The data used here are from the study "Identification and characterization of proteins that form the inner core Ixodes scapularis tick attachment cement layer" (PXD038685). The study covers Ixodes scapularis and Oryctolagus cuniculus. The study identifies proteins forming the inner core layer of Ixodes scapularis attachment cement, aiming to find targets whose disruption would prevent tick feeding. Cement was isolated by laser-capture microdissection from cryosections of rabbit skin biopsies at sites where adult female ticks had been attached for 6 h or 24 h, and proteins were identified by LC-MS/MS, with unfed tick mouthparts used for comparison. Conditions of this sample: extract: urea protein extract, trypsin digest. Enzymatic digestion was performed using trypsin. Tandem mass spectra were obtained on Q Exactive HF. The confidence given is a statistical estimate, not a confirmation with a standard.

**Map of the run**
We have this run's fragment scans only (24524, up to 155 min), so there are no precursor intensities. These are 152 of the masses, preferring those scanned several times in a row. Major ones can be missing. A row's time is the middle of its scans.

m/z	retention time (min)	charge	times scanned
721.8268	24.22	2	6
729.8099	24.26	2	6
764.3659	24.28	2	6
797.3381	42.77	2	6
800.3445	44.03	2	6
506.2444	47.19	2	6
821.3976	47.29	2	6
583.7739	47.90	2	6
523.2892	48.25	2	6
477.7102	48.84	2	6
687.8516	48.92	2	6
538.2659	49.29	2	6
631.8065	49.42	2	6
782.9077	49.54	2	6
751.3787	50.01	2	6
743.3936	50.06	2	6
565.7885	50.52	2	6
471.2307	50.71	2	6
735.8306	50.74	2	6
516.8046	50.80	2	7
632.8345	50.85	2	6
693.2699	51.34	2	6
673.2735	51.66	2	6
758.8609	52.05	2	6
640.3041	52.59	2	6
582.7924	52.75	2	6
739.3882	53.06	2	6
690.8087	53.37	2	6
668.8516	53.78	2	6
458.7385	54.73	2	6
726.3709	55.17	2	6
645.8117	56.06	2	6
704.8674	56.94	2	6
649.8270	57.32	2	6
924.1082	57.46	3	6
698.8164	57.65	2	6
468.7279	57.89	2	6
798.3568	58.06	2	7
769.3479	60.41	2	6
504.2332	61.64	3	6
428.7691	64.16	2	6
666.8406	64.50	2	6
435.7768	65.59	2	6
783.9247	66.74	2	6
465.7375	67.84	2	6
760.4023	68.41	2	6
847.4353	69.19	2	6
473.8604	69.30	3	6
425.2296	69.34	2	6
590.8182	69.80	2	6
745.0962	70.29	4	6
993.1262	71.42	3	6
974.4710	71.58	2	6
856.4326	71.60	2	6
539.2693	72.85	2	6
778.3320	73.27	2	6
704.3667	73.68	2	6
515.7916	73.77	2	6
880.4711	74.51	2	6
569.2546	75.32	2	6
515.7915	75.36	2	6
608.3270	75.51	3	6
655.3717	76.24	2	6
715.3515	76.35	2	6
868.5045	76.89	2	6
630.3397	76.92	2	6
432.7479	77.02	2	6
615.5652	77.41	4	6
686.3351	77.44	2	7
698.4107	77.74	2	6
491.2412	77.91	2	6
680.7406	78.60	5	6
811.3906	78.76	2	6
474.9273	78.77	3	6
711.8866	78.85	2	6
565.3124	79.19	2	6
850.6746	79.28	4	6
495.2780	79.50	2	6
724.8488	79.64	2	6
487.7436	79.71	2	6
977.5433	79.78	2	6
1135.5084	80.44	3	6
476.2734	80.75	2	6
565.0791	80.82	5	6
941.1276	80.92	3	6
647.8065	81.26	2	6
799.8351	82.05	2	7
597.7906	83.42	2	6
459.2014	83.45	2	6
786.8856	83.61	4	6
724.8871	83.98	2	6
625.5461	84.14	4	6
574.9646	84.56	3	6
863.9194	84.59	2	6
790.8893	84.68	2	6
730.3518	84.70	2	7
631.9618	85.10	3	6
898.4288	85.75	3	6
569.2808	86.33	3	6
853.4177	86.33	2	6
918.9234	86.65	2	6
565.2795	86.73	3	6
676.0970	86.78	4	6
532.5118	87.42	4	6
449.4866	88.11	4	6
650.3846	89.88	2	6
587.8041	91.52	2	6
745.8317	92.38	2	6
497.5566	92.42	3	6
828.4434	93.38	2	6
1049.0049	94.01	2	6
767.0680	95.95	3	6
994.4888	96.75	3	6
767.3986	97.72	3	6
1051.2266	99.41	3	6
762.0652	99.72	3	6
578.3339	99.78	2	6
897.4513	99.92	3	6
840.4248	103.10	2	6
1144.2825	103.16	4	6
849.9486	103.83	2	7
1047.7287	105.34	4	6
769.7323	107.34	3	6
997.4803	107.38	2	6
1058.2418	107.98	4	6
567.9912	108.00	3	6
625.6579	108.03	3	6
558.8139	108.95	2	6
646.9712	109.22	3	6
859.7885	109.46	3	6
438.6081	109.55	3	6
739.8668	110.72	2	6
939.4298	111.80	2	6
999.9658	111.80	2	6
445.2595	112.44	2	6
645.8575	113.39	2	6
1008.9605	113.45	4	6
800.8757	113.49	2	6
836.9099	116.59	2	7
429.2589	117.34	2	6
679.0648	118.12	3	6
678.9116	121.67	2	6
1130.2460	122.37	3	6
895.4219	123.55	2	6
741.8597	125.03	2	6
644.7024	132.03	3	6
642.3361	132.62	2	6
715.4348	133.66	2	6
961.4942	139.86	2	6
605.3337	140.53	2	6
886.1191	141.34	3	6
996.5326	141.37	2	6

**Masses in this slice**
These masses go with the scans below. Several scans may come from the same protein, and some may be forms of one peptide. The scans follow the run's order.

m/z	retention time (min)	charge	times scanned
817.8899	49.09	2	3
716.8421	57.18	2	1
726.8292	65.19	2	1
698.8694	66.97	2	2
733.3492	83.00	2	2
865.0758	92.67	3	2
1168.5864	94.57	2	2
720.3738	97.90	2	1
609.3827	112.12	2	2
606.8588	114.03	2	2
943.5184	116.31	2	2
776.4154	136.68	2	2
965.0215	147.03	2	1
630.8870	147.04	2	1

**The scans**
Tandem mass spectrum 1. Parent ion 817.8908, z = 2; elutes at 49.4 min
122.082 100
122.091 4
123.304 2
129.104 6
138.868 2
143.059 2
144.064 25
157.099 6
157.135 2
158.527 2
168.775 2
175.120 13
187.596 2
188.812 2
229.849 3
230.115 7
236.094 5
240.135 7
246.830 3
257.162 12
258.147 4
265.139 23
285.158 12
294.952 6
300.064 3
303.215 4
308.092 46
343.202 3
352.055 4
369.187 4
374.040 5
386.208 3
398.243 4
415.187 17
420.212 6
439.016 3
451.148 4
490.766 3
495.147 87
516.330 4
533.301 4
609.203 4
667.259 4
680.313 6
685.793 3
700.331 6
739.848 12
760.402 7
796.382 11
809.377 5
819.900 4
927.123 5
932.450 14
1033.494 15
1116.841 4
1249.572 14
Assignments: y9 at 1033.494, y11 at 1249.572, y8 at 932.450, y1 at 175.120, y13^2+ at 739.848, y6 at 760.402, b2-18 at 240.135, a1 at 129.104, b1 at 157.099, y12-18^2+ at 680.313, parent-17^2+ at 809.377, y2 at 303.215, y4 at 516.330, b2 at 258.147, b3 at 386.208
Sequences that fit:
1) [+43.0058]-LTQSETGDEDNVKR [fairly high]
From: Cuticle protein (IscW_ISCW020942, B7Q5M8)

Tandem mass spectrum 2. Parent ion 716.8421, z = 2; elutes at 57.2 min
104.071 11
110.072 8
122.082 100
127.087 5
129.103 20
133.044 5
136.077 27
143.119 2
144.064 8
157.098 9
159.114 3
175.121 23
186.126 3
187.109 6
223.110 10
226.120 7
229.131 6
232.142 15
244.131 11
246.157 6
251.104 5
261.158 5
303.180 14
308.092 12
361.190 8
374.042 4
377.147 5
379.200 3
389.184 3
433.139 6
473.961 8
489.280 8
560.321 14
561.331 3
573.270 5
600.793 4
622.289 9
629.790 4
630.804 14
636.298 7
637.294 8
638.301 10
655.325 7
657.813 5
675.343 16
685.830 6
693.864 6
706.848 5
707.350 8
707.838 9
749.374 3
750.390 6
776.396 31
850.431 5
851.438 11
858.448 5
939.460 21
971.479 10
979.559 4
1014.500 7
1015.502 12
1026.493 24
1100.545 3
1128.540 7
Assignments: y8 at 776.396, imm Y at 136.077, y10 at 1026.493, y1 at 175.121, y9 at 939.460, a2 at 129.103, y7 at 675.343, y6 at 560.321, b3 at 244.131, b2 at 157.098, parent-18^2+ at 707.838, y5 at 489.280, b3-18 at 226.120, y2 at 246.157, y2-17 at 229.131, y12-18^2+ at 629.790, b4-18 at 389.184
Sequences that fit:
1) VGSYSYTDASGVAR [high]
From: Cuticle protein (IscW_ISCW020942, B7Q5M8)

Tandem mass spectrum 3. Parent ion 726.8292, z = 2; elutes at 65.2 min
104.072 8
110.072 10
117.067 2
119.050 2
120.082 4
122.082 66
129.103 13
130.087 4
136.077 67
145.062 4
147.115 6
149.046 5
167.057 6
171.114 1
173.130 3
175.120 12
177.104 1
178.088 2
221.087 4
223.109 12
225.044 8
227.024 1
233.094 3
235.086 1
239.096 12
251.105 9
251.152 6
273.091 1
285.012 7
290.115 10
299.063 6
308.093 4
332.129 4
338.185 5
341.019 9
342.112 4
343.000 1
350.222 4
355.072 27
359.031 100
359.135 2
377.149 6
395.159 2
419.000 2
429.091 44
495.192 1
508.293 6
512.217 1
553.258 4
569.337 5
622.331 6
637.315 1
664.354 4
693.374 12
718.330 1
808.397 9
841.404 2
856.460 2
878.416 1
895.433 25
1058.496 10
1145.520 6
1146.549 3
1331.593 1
Assignments: imm Y at 136.077, y8 at 895.433, y1 at 175.120, y6 at 693.374, b3-18 at 290.115, y9 at 1058.496, y7 at 808.397, b4-18 at 377.149, y4 at 508.293, y5 at 622.331, y2 at 338.185, b2 at 145.062, b4 at 395.159, a2 at 117.067
Sequences that fit:
1) GSYSYSDANGLYR [high]
From: Cuticle protein (IscW_ISCW020942, B7Q5M8)

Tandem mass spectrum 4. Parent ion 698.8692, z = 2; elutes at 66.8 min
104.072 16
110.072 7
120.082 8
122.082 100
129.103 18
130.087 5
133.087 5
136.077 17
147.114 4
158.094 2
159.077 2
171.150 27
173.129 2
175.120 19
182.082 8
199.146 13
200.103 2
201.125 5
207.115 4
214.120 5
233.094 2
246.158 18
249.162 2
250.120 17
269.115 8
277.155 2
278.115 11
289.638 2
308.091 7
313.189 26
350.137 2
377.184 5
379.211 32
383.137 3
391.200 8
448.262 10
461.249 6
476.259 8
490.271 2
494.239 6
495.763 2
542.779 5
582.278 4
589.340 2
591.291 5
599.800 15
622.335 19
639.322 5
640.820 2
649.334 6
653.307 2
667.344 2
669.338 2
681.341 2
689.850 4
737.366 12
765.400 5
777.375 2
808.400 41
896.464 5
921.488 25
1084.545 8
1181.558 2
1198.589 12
Assignments: y7 at 808.400, y3 at 379.211, a2 at 171.150, b3 at 313.189, y8 at 921.488, y1 at 175.120, y5 at 622.335, imm Y at 136.077, int. NY-28 at 250.120, y10^2+ at 599.800, b2 at 199.146, y6 at 737.366, y10 at 1198.589, int. NY at 278.115, a4 at 448.262, imm F at 120.082, b4 at 476.259, y9 at 1084.545, int. NYI at 391.200, y4 at 494.239, y8^2+ at 461.249, y11^2+ at 649.334, y9^2+ at 542.779, int. VNY at 377.184, y10-17^2+ at 591.291, int. VN at 214.120, int. YI-28 at 249.162, y10-17 at 1181.558, int. YI at 277.155, y1-17 at 158.094, int. VNYI at 490.271, b5 at 589.340, y11-17^2+ at 640.820
Sequences that fit:
1) VVNYIADKDGFR [high]
From: Cuticle protein (IscW_ISCW020942, B7Q5M8)

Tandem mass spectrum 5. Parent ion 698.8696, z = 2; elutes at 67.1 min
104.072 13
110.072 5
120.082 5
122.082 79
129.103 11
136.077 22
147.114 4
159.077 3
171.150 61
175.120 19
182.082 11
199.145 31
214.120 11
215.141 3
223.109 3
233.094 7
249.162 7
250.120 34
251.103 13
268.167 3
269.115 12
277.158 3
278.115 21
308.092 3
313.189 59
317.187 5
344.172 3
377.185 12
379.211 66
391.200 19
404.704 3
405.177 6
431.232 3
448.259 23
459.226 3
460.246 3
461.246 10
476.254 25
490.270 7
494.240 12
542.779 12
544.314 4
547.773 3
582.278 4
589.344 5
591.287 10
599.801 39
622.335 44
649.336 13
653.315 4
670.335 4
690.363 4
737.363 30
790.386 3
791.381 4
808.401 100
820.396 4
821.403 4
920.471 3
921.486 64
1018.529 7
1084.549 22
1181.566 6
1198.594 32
Same precursor as scan 4 and at about the same time. The peaks in common include that scan's y7, y8, y8^2+, y9, y9^2+, y10, y10^2+ and y11^2+.
Assignments: y7 at 808.401, y3 at 379.211, y8 at 921.486, a2 at 171.150, b3 at 313.189, y5 at 622.335, y10^2+ at 599.801, int. NY-28 at 250.120, y10 at 1198.594, b2 at 199.145, y6 at 737.363, b4 at 476.254, a4 at 448.259, y9 at 1084.549, imm Y at 136.077, int. NY at 278.115, y1 at 175.120, int. NYI at 391.200, y11^2+ at 649.336, y9^2+ at 542.779, y4 at 494.240, int. VNY at 377.185, int. VN at 214.120, y8^2+ at 461.246, y10-17^2+ at 591.287, int. VNYI at 490.270, b9 at 1018.529, int. YI-28 at 249.162, y10-17 at 1181.566, b5 at 589.344, imm F at 120.082, parent-17^2+ at 690.363, y7-17 at 791.381, b4-17 at 459.226, y7^2+ at 404.704, int. YI at 277.158, y7-18 at 790.386
Sequences that fit:
1) VVNYIADKDGFR [high]
From: Cuticle protein (IscW_ISCW020942, B7Q5M8)

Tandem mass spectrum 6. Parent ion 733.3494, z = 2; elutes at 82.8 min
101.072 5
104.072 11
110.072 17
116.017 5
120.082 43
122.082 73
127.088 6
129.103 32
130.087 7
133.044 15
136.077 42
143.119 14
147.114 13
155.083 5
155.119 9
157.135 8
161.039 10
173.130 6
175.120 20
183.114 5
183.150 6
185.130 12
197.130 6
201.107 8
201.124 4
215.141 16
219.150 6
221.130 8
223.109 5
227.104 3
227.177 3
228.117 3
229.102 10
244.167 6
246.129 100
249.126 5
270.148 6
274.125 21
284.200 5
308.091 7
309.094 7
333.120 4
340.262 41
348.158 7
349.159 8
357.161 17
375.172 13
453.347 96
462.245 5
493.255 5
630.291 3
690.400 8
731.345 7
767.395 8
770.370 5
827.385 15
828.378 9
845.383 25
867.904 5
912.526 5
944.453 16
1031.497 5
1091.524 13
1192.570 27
Assignments: a2 at 246.129, imm F at 120.082, imm Y at 136.077, y9 at 1192.570, y6 at 845.383, b2 at 274.125, y1 at 175.120, b3-18 at 357.161, y7 at 944.453, a1 at 133.044, b3 at 375.172, y8 at 1091.524, y5 at 731.345, y4 at 630.291
Sequences that fit:
1) C[+57.0215]ITFVNTYYER [high]
From: Pulmonary surfactant-associated protein B (A0A4D5RQI8)

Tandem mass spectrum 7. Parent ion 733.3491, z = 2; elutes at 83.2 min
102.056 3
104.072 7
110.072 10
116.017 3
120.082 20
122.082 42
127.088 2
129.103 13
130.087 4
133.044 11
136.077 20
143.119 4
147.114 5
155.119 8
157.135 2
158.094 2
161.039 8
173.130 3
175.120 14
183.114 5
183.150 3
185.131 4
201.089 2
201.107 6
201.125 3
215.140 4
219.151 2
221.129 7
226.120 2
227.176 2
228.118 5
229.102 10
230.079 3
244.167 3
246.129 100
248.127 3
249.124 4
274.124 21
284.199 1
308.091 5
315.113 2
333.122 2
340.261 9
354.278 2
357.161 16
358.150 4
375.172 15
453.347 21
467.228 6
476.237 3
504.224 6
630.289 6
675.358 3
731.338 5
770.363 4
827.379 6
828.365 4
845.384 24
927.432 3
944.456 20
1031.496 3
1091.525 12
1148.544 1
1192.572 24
The same precursor as scan 6 and at about the same time. The peaks in common include scan 6's b3, y1, y4, y5, y6, y7, y8 and y9.
Assignments: a2 at 246.129, y6 at 845.384, y9 at 1192.572, b2 at 274.124, imm F at 120.082, imm Y at 136.077, y7 at 944.456, b3-18 at 357.161, b3 at 375.172, y1 at 175.120, y8 at 1091.525, a1 at 133.044, int. TF-28 at 221.129, y3 at 467.228, y4 at 630.289, y6-18 at 827.379, y5 at 731.338, int. TF at 249.124, y6-17 at 828.365, int. IT at 215.140, y7-17 at 927.432, imm E at 102.056, y1-17 at 158.094
Sequences that fit:
1) C[+57.0215]ITFVNTYYER [high]
From: Pulmonary surfactant-associated protein B (A0A4D5RQI8)

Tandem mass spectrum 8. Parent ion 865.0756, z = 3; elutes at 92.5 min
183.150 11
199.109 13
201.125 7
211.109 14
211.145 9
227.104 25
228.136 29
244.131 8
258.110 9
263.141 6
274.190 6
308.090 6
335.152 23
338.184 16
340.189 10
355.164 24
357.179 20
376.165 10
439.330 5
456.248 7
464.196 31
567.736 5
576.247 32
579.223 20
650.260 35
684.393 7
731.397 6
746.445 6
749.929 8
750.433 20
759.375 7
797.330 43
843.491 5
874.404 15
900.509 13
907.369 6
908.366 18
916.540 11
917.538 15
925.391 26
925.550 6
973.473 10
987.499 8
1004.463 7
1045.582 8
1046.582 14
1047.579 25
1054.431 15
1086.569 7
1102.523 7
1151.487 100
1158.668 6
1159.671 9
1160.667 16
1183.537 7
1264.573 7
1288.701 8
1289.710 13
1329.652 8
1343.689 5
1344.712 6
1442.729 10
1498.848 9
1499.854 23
Assignments: y9 at 1151.487, y6 at 797.330, y5 at 650.260, y9^2+ at 576.247, y3 at 464.196, b2 at 228.136, y7 at 925.391, int. PE at 227.104, int. PEQ at 355.164, y2 at 335.152, b3 at 357.179, y4 at 579.223, y7-17 at 908.366, y8 at 1054.431, b2-17 at 211.109, int. PE-28 at 199.109, int. LP-28 at 183.150, int. ELP at 340.189, b12 at 1442.729, int. QE at 258.110, int. LP at 211.145, b11 at 1329.652, int. DK at 244.131, y19^2+ at 1183.537, y10 at 1264.573, b4 at 456.248, b8 at 925.550, y9-17^2+ at 567.736
Sequences that fit:
1) VQEVLDKLC[+57.0215]DELPEQFADEC[+57.0215]R [high]
From: Pulmonary surfactant-associated protein B (A0A4D5RQI8)

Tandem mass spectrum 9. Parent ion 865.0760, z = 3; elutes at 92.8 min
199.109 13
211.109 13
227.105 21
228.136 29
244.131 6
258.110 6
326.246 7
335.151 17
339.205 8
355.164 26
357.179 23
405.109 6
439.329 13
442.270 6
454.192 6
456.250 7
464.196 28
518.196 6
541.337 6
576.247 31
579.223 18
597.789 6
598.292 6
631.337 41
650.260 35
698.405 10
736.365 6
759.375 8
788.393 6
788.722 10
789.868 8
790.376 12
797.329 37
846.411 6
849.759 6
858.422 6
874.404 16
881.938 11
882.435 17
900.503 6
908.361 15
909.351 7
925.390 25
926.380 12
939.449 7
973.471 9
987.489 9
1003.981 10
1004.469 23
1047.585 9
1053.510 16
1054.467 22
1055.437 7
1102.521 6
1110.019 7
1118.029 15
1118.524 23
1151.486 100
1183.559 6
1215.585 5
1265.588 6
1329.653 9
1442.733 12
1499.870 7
The same precursor as scan 8 and at about the same time. The peaks in common include scan 8's y2, y3, y4, y5, y6, y7, y9 and y9^2+.
Assignments: y9 at 1151.486, y6 at 797.329, y5 at 650.260, y9^2+ at 576.247, b2 at 228.136, y3 at 464.196, int. PEQ at 355.164, y7 at 925.390, b3 at 357.179, int. PE at 227.105, y4 at 579.223, y2 at 335.151, y7-17 at 908.361, b2-17 at 211.109, int. PE-28 at 199.109, b12 at 1442.733, b11 at 1329.653, y18-18^2+ at 1110.019, b4 at 456.250, int. C[+57.0215]DE at 405.109, int. DK at 244.131, y7-18^2+ at 454.192, int. LC[+57.0215]DE at 518.196, int. QE at 258.110
Sequences that fit:
1) VQEVLDKLC[+57.0215]DELPEQFADEC[+57.0215]R [high]
From: Pulmonary surfactant-associated protein B (A0A4D5RQI8)

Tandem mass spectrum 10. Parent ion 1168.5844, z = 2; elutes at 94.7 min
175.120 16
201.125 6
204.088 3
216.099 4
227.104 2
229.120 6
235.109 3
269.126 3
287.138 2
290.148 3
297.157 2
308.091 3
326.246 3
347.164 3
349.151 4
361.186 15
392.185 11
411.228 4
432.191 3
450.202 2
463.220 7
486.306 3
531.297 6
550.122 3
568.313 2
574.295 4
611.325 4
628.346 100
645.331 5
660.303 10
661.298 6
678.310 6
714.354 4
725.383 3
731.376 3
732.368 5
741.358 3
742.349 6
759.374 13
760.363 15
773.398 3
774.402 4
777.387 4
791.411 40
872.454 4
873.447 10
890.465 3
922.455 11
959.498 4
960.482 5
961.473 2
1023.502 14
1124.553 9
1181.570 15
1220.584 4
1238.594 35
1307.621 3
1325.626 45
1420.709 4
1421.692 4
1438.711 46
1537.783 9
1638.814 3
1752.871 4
Assignments: no assignments
Sequences that fit: no reliable match

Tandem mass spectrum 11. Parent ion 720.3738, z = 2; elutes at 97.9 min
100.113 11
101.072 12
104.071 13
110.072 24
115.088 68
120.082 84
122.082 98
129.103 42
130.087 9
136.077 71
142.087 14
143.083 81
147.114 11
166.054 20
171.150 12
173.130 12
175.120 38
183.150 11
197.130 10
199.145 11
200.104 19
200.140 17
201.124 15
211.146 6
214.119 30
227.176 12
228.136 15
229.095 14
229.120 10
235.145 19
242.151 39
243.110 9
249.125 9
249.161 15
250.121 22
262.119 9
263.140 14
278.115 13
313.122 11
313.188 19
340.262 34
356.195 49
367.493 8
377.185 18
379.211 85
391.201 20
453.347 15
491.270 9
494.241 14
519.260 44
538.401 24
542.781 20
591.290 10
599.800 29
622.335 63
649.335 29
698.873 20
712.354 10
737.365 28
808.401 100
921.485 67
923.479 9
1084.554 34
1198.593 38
Relative to scan 5, this peptide measures about 43.01 Da heavier. Shared peaks include scan 5's y6, y7, y8, y9, y9^2+, y10, y10^2+ and y11^2+. Shifted by that mass: that scan's b2 to 242.151, b3 to 356.195, b4 to 519.260.
Assignments: y7 at 808.401, y3 at 379.211, imm F at 120.082, b1 at 143.083, imm Y at 136.077, a1 at 115.088, y8 at 921.485, y5 at 622.335, b3 at 356.195, b4 at 519.260, b2 at 242.151, y10 at 1198.593, y1 at 175.120, y9 at 1084.554, int. VN at 214.119, y10^2+ at 599.800, y11^2+ at 649.335, y6 at 737.365, int. NY-28 at 250.121, y9^2+ at 542.781, int. NYI at 391.201, int. VNY at 377.185, y4 at 494.241, int. NY at 278.115, y10-17^2+ at 591.290
Sequences that fit:
1) [+43.0058]-VVNYIADKDGFR [fairly high]
From: Cuticle protein (IscW_ISCW020942, B7Q5M8)

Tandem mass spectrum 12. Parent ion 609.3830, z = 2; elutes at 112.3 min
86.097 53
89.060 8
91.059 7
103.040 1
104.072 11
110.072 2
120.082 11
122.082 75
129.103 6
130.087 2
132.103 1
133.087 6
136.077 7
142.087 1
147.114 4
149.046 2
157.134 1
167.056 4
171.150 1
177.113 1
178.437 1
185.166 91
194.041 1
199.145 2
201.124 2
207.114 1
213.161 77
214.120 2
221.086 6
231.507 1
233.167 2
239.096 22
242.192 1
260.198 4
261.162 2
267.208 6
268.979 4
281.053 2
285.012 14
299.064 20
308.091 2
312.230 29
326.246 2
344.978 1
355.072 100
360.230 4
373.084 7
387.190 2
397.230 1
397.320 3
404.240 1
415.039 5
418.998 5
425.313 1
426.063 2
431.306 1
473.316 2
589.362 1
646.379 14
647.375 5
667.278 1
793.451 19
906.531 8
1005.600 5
Assignments: a2 at 185.166, b2 at 213.161, imm L/I at 86.097, b3 at 312.230, y7 at 793.451, y6 at 646.379, imm F at 120.082, y8 at 906.531, y1-18 at 129.103, y9 at 1005.600, y1 at 147.114, int. VLF at 360.230, y2 at 260.198, a4 at 397.320, int. LF at 261.162, int. LF-28 at 233.167, y1-17 at 130.087, int. VV at 199.145, int. GSEI at 387.190, y5 at 589.362, int. VV-28 at 171.150, b4 at 425.313, y7^2+ at 397.230
Sequences that fit:
1) LVVLFGSEILK [high]
From: Transaldolase (A0A4D5RZJ8)

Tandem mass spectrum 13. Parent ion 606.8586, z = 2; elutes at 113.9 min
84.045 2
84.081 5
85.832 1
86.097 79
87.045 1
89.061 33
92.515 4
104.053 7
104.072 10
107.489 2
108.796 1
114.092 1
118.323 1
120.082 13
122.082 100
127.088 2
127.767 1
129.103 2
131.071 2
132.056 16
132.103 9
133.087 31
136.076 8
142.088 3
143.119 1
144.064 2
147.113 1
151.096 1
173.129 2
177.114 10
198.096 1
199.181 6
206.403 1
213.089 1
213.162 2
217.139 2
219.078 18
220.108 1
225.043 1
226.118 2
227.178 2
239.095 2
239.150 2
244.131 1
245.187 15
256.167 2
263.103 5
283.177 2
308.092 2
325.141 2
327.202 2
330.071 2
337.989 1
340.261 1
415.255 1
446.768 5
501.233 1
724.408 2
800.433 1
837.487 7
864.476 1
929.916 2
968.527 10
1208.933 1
Assignments: imm L/I at 86.097, y2 at 245.187, b8 at 968.527, y1 at 132.103, b7 at 837.487, imm M at 104.053, a2 at 199.181, b6 at 724.408, imm E-18 at 84.045, b2 at 227.178, y1-18 at 114.092
Sequences that fit:
1) LLERPDLMLL [high]
From: Acetyltransferase component of pyruvate dehydrogenase complex (IscW_ISCW013308, B7QA75)

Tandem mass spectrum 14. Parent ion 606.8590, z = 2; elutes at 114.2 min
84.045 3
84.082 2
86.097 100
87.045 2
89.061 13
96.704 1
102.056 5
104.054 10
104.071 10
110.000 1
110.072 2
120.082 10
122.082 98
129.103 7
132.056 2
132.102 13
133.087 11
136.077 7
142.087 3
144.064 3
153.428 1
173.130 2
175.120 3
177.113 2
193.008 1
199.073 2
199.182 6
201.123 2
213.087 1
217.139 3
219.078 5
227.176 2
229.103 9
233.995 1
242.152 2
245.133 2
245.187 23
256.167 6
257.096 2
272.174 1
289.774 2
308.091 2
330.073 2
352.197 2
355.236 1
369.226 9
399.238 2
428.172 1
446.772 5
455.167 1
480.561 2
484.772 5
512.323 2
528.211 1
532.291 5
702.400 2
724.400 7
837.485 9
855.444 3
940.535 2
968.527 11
Same precursor as scan 13 and at about the same time. Shared peaks include scan 13's b2, b6, b7, b8, y1 and y2.
Assignments: imm L/I at 86.097, y2 at 245.187, y1 at 132.102, b8 at 968.527, imm M at 104.054, b7 at 837.485, b6 at 724.400, a2 at 199.182, imm E at 102.056, b8^2+ at 484.772, int. LM-28 at 217.139, imm E-18 at 84.045, int. LM at 245.133, a8 at 940.535, b2 at 227.176, b4 at 512.323, int. LER at 399.238, int. PD at 213.087
Sequences that fit:
1) LLERPDLMLL [high]
From: Acetyltransferase component of pyruvate dehydrogenase complex (IscW_ISCW013308, B7QA75)

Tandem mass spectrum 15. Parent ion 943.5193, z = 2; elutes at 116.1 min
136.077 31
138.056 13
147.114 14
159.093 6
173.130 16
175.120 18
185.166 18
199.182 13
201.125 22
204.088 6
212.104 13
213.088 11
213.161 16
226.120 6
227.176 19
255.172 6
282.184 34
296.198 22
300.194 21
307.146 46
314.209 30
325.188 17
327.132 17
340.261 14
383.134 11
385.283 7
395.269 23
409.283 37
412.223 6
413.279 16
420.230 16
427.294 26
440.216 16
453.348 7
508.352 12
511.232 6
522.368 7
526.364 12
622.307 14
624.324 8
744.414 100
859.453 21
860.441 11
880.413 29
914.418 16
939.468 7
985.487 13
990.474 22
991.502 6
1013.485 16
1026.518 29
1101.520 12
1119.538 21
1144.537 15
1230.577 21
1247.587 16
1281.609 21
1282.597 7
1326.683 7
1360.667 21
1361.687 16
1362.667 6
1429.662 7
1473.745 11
Assignments: y6 at 744.414, y2 at 307.146, b3-18 at 282.184, int. SLL at 314.209, int. SLLL at 427.294, b4-18 at 395.269, int. SLL-18 at 296.198, y8 at 990.474, b3 at 300.194, y11 at 1360.667, a2 at 185.166, int. DPN at 327.132, int. PNL at 325.188, y10 at 1247.587, b4 at 413.279, int. DPNL at 440.216, b2 at 213.161, y3 at 420.230, int. LLL at 340.261, y1 at 147.114, b5 at 526.364, y9-18 at 1101.520, b5-18 at 508.352, y12 at 1473.745, a4 at 385.283
Sequences that fit:
1) LVSLLLQEMDPNLIC[+57.0215]K [high]
From: Pulmonary surfactant-associated protein B (A0A4D5RQI8)

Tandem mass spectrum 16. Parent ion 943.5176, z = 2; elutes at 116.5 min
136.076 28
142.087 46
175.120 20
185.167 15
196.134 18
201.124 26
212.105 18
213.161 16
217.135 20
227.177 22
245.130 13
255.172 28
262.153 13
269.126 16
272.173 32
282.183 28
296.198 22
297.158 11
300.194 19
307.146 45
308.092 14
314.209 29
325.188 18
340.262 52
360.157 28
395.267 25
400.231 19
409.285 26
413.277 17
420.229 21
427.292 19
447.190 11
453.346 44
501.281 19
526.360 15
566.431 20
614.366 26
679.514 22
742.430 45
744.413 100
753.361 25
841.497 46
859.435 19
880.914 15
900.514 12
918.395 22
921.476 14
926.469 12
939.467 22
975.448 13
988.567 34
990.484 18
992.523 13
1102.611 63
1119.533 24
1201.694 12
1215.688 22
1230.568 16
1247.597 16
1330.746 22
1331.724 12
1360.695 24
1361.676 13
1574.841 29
Same precursor as scan 15 and at about the same time. Shared peaks include scan 15's b3, b4, b5, y2, y3, y6, y8 and y10.
Assignments: y6 at 744.413, int. LLL at 340.262, y2 at 307.146, int. SLL at 314.209, b3-18 at 282.183, b4-18 at 395.267, y9 at 1119.533, int. SLL-18 at 296.198, y3 at 420.229, int. SLLL at 427.292, y7 at 859.435, b3 at 300.194, int. PNL at 325.188, y8 at 990.484, b4 at 413.277, b2 at 213.161, y10-17 at 1230.568, y10 at 1247.597, a2 at 185.167, b5 at 526.360
Sequences that fit:
1) LVSLLLQEMDPNLIC[+57.0215]K [high]
From: Pulmonary surfactant-associated protein B (A0A4D5RQI8)

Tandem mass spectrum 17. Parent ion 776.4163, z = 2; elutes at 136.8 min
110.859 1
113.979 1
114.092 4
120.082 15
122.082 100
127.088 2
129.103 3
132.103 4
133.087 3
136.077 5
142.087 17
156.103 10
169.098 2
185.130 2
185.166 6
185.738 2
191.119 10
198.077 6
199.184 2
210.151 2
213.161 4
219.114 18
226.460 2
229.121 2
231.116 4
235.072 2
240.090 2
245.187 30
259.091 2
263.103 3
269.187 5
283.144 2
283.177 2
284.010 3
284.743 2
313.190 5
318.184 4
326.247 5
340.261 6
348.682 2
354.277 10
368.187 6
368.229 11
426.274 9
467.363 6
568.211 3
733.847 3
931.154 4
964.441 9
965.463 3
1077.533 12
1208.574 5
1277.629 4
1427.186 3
Assignments: y2 at 245.187, b2 at 219.114, imm F at 120.082, b10 at 1077.533, a2 at 191.119, b9 at 964.441, y3-18 at 326.247, imm Y at 136.077, b11 at 1208.574, y1-18 at 114.092, y1 at 132.103, b3 at 318.184
Sequences that fit:
1) AFVEEYGPALMVLL [high]
From: Pulmonary surfactant-associated protein B (A0A4D5RQI8)

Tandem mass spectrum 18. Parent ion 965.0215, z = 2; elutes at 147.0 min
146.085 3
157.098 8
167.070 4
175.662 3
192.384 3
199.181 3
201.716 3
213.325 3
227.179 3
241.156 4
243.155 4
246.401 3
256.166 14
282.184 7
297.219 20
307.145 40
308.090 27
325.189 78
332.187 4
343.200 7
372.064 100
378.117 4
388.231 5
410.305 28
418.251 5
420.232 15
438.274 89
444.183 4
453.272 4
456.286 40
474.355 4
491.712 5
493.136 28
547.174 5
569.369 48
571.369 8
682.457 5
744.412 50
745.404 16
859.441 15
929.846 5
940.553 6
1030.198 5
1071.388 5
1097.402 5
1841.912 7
Relative to scan 15, the neutral mass is about 43.00 Da heavier. The peaks in common include scan 15's y2, y3 and y6. Moved by the same mass: that scan's b2 to 256.166, b3 to 343.200, b4 to 456.286, b5 to 569.369.
Assignments: b4-18 at 438.274, b3-18 at 325.189, y6 at 744.412, b5 at 569.369, y2 at 307.145, b4 at 456.286, y3 at 420.232, y7 at 859.441, b2 at 256.166, b1 at 157.098, b3 at 343.200, b6 at 682.457
Sequences that fit:
1) [+43.0058]-LVSLLLQEMDPNLIC[+57.0215]K [fairly high]
From: Pulmonary surfactant-associated protein B (A0A4D5RQI8)

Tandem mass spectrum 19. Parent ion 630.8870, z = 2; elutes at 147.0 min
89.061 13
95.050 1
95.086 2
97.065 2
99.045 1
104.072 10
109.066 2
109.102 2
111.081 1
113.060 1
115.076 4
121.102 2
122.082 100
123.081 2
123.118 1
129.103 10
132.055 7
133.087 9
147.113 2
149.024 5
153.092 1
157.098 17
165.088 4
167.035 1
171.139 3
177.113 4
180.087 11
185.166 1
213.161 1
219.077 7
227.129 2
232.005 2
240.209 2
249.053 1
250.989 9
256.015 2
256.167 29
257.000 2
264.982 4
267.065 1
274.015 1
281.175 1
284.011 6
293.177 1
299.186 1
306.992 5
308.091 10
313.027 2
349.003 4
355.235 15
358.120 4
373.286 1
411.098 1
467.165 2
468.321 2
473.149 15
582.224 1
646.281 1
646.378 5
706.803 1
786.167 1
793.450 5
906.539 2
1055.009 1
Relative to scan 12, this peptide measures about 43.01 Da heavier. The peaks in common include that scan's y1, y6, y7 and y8. Moved by the same mass: scan 12's b2 to 256.167, b3 to 355.235, b4 to 468.321.
Assignments: b2 at 256.167, b1 at 157.098, b3 at 355.235, a1 at 129.103, y7 at 793.450, y6 at 646.378, b4 at 468.321, y1 at 147.113, y8 at 906.539, y3 at 373.286
Sequences that fit:
1) [+43.0058]-LVVLFGSEILK [fairly high]
From: Transaldolase (A0A4D5RZJ8)

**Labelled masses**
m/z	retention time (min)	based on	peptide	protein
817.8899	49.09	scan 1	[+43.0058]-LTQSETGDEDNVKR	Cuticle protein (B7Q5M8)
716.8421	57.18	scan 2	VGSYSYTDASGVAR	Cuticle protein (B7Q5M8)
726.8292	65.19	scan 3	GSYSYSDANGLYR	Cuticle protein (B7Q5M8)
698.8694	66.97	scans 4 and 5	VVNYIADKDGFR	Cuticle protein (B7Q5M8)
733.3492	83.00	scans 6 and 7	C[+57.0215]ITFVNTYYER	Pulmonary surfactant-associated protein B (A0A4D5RQI8)
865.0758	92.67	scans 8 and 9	VQEVLDKLC[+57.0215]DELPEQFADEC[+57.0215]R	Pulmonary surfactant-associated protein B (A0A4D5RQI8)
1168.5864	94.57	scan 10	unlabelled	-
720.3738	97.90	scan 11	[+43.0058]-VVNYIADKDGFR	Cuticle protein (B7Q5M8)
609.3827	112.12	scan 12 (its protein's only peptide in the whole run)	LVVLFGSEILK	Transaldolase (A0A4D5RZJ8) (rests on one peptide)
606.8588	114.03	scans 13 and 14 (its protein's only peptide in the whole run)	LLERPDLMLL	Acetyltransferase component of pyruvate dehydrogenase complex (B7QA75) (rests on one peptide)
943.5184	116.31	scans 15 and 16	LVSLLLQEMDPNLIC[+57.0215]K	Pulmonary surfactant-associated protein B (A0A4D5RQI8)
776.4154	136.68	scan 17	AFVEEYGPALMVLL	Pulmonary surfactant-associated protein B (A0A4D5RQI8)
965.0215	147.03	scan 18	[+43.0058]-LVSLLLQEMDPNLIC[+57.0215]K	Pulmonary surfactant-associated protein B (A0A4D5RQI8)
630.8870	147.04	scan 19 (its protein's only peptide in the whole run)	[+43.0058]-LVVLFGSEILK	Transaldolase (A0A4D5RZJ8) (rests on one peptide)

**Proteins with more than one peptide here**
- Scans 1, 2, 3, 4, 5 and 11: 4 peptides of Cuticle protein (IscW_ISCW020942, B7Q5M8). These scans cover residues 45-83 and 139-152 of its 346 residues.
- Scans 6, 7, 8, 9, 15, 16, 17 and 18: 4 peptides of Pulmonary surfactant-associated protein B (A0A4D5RQI8). These scans cover residues 1137-1163 and 1202-1236 of its 1391 residues.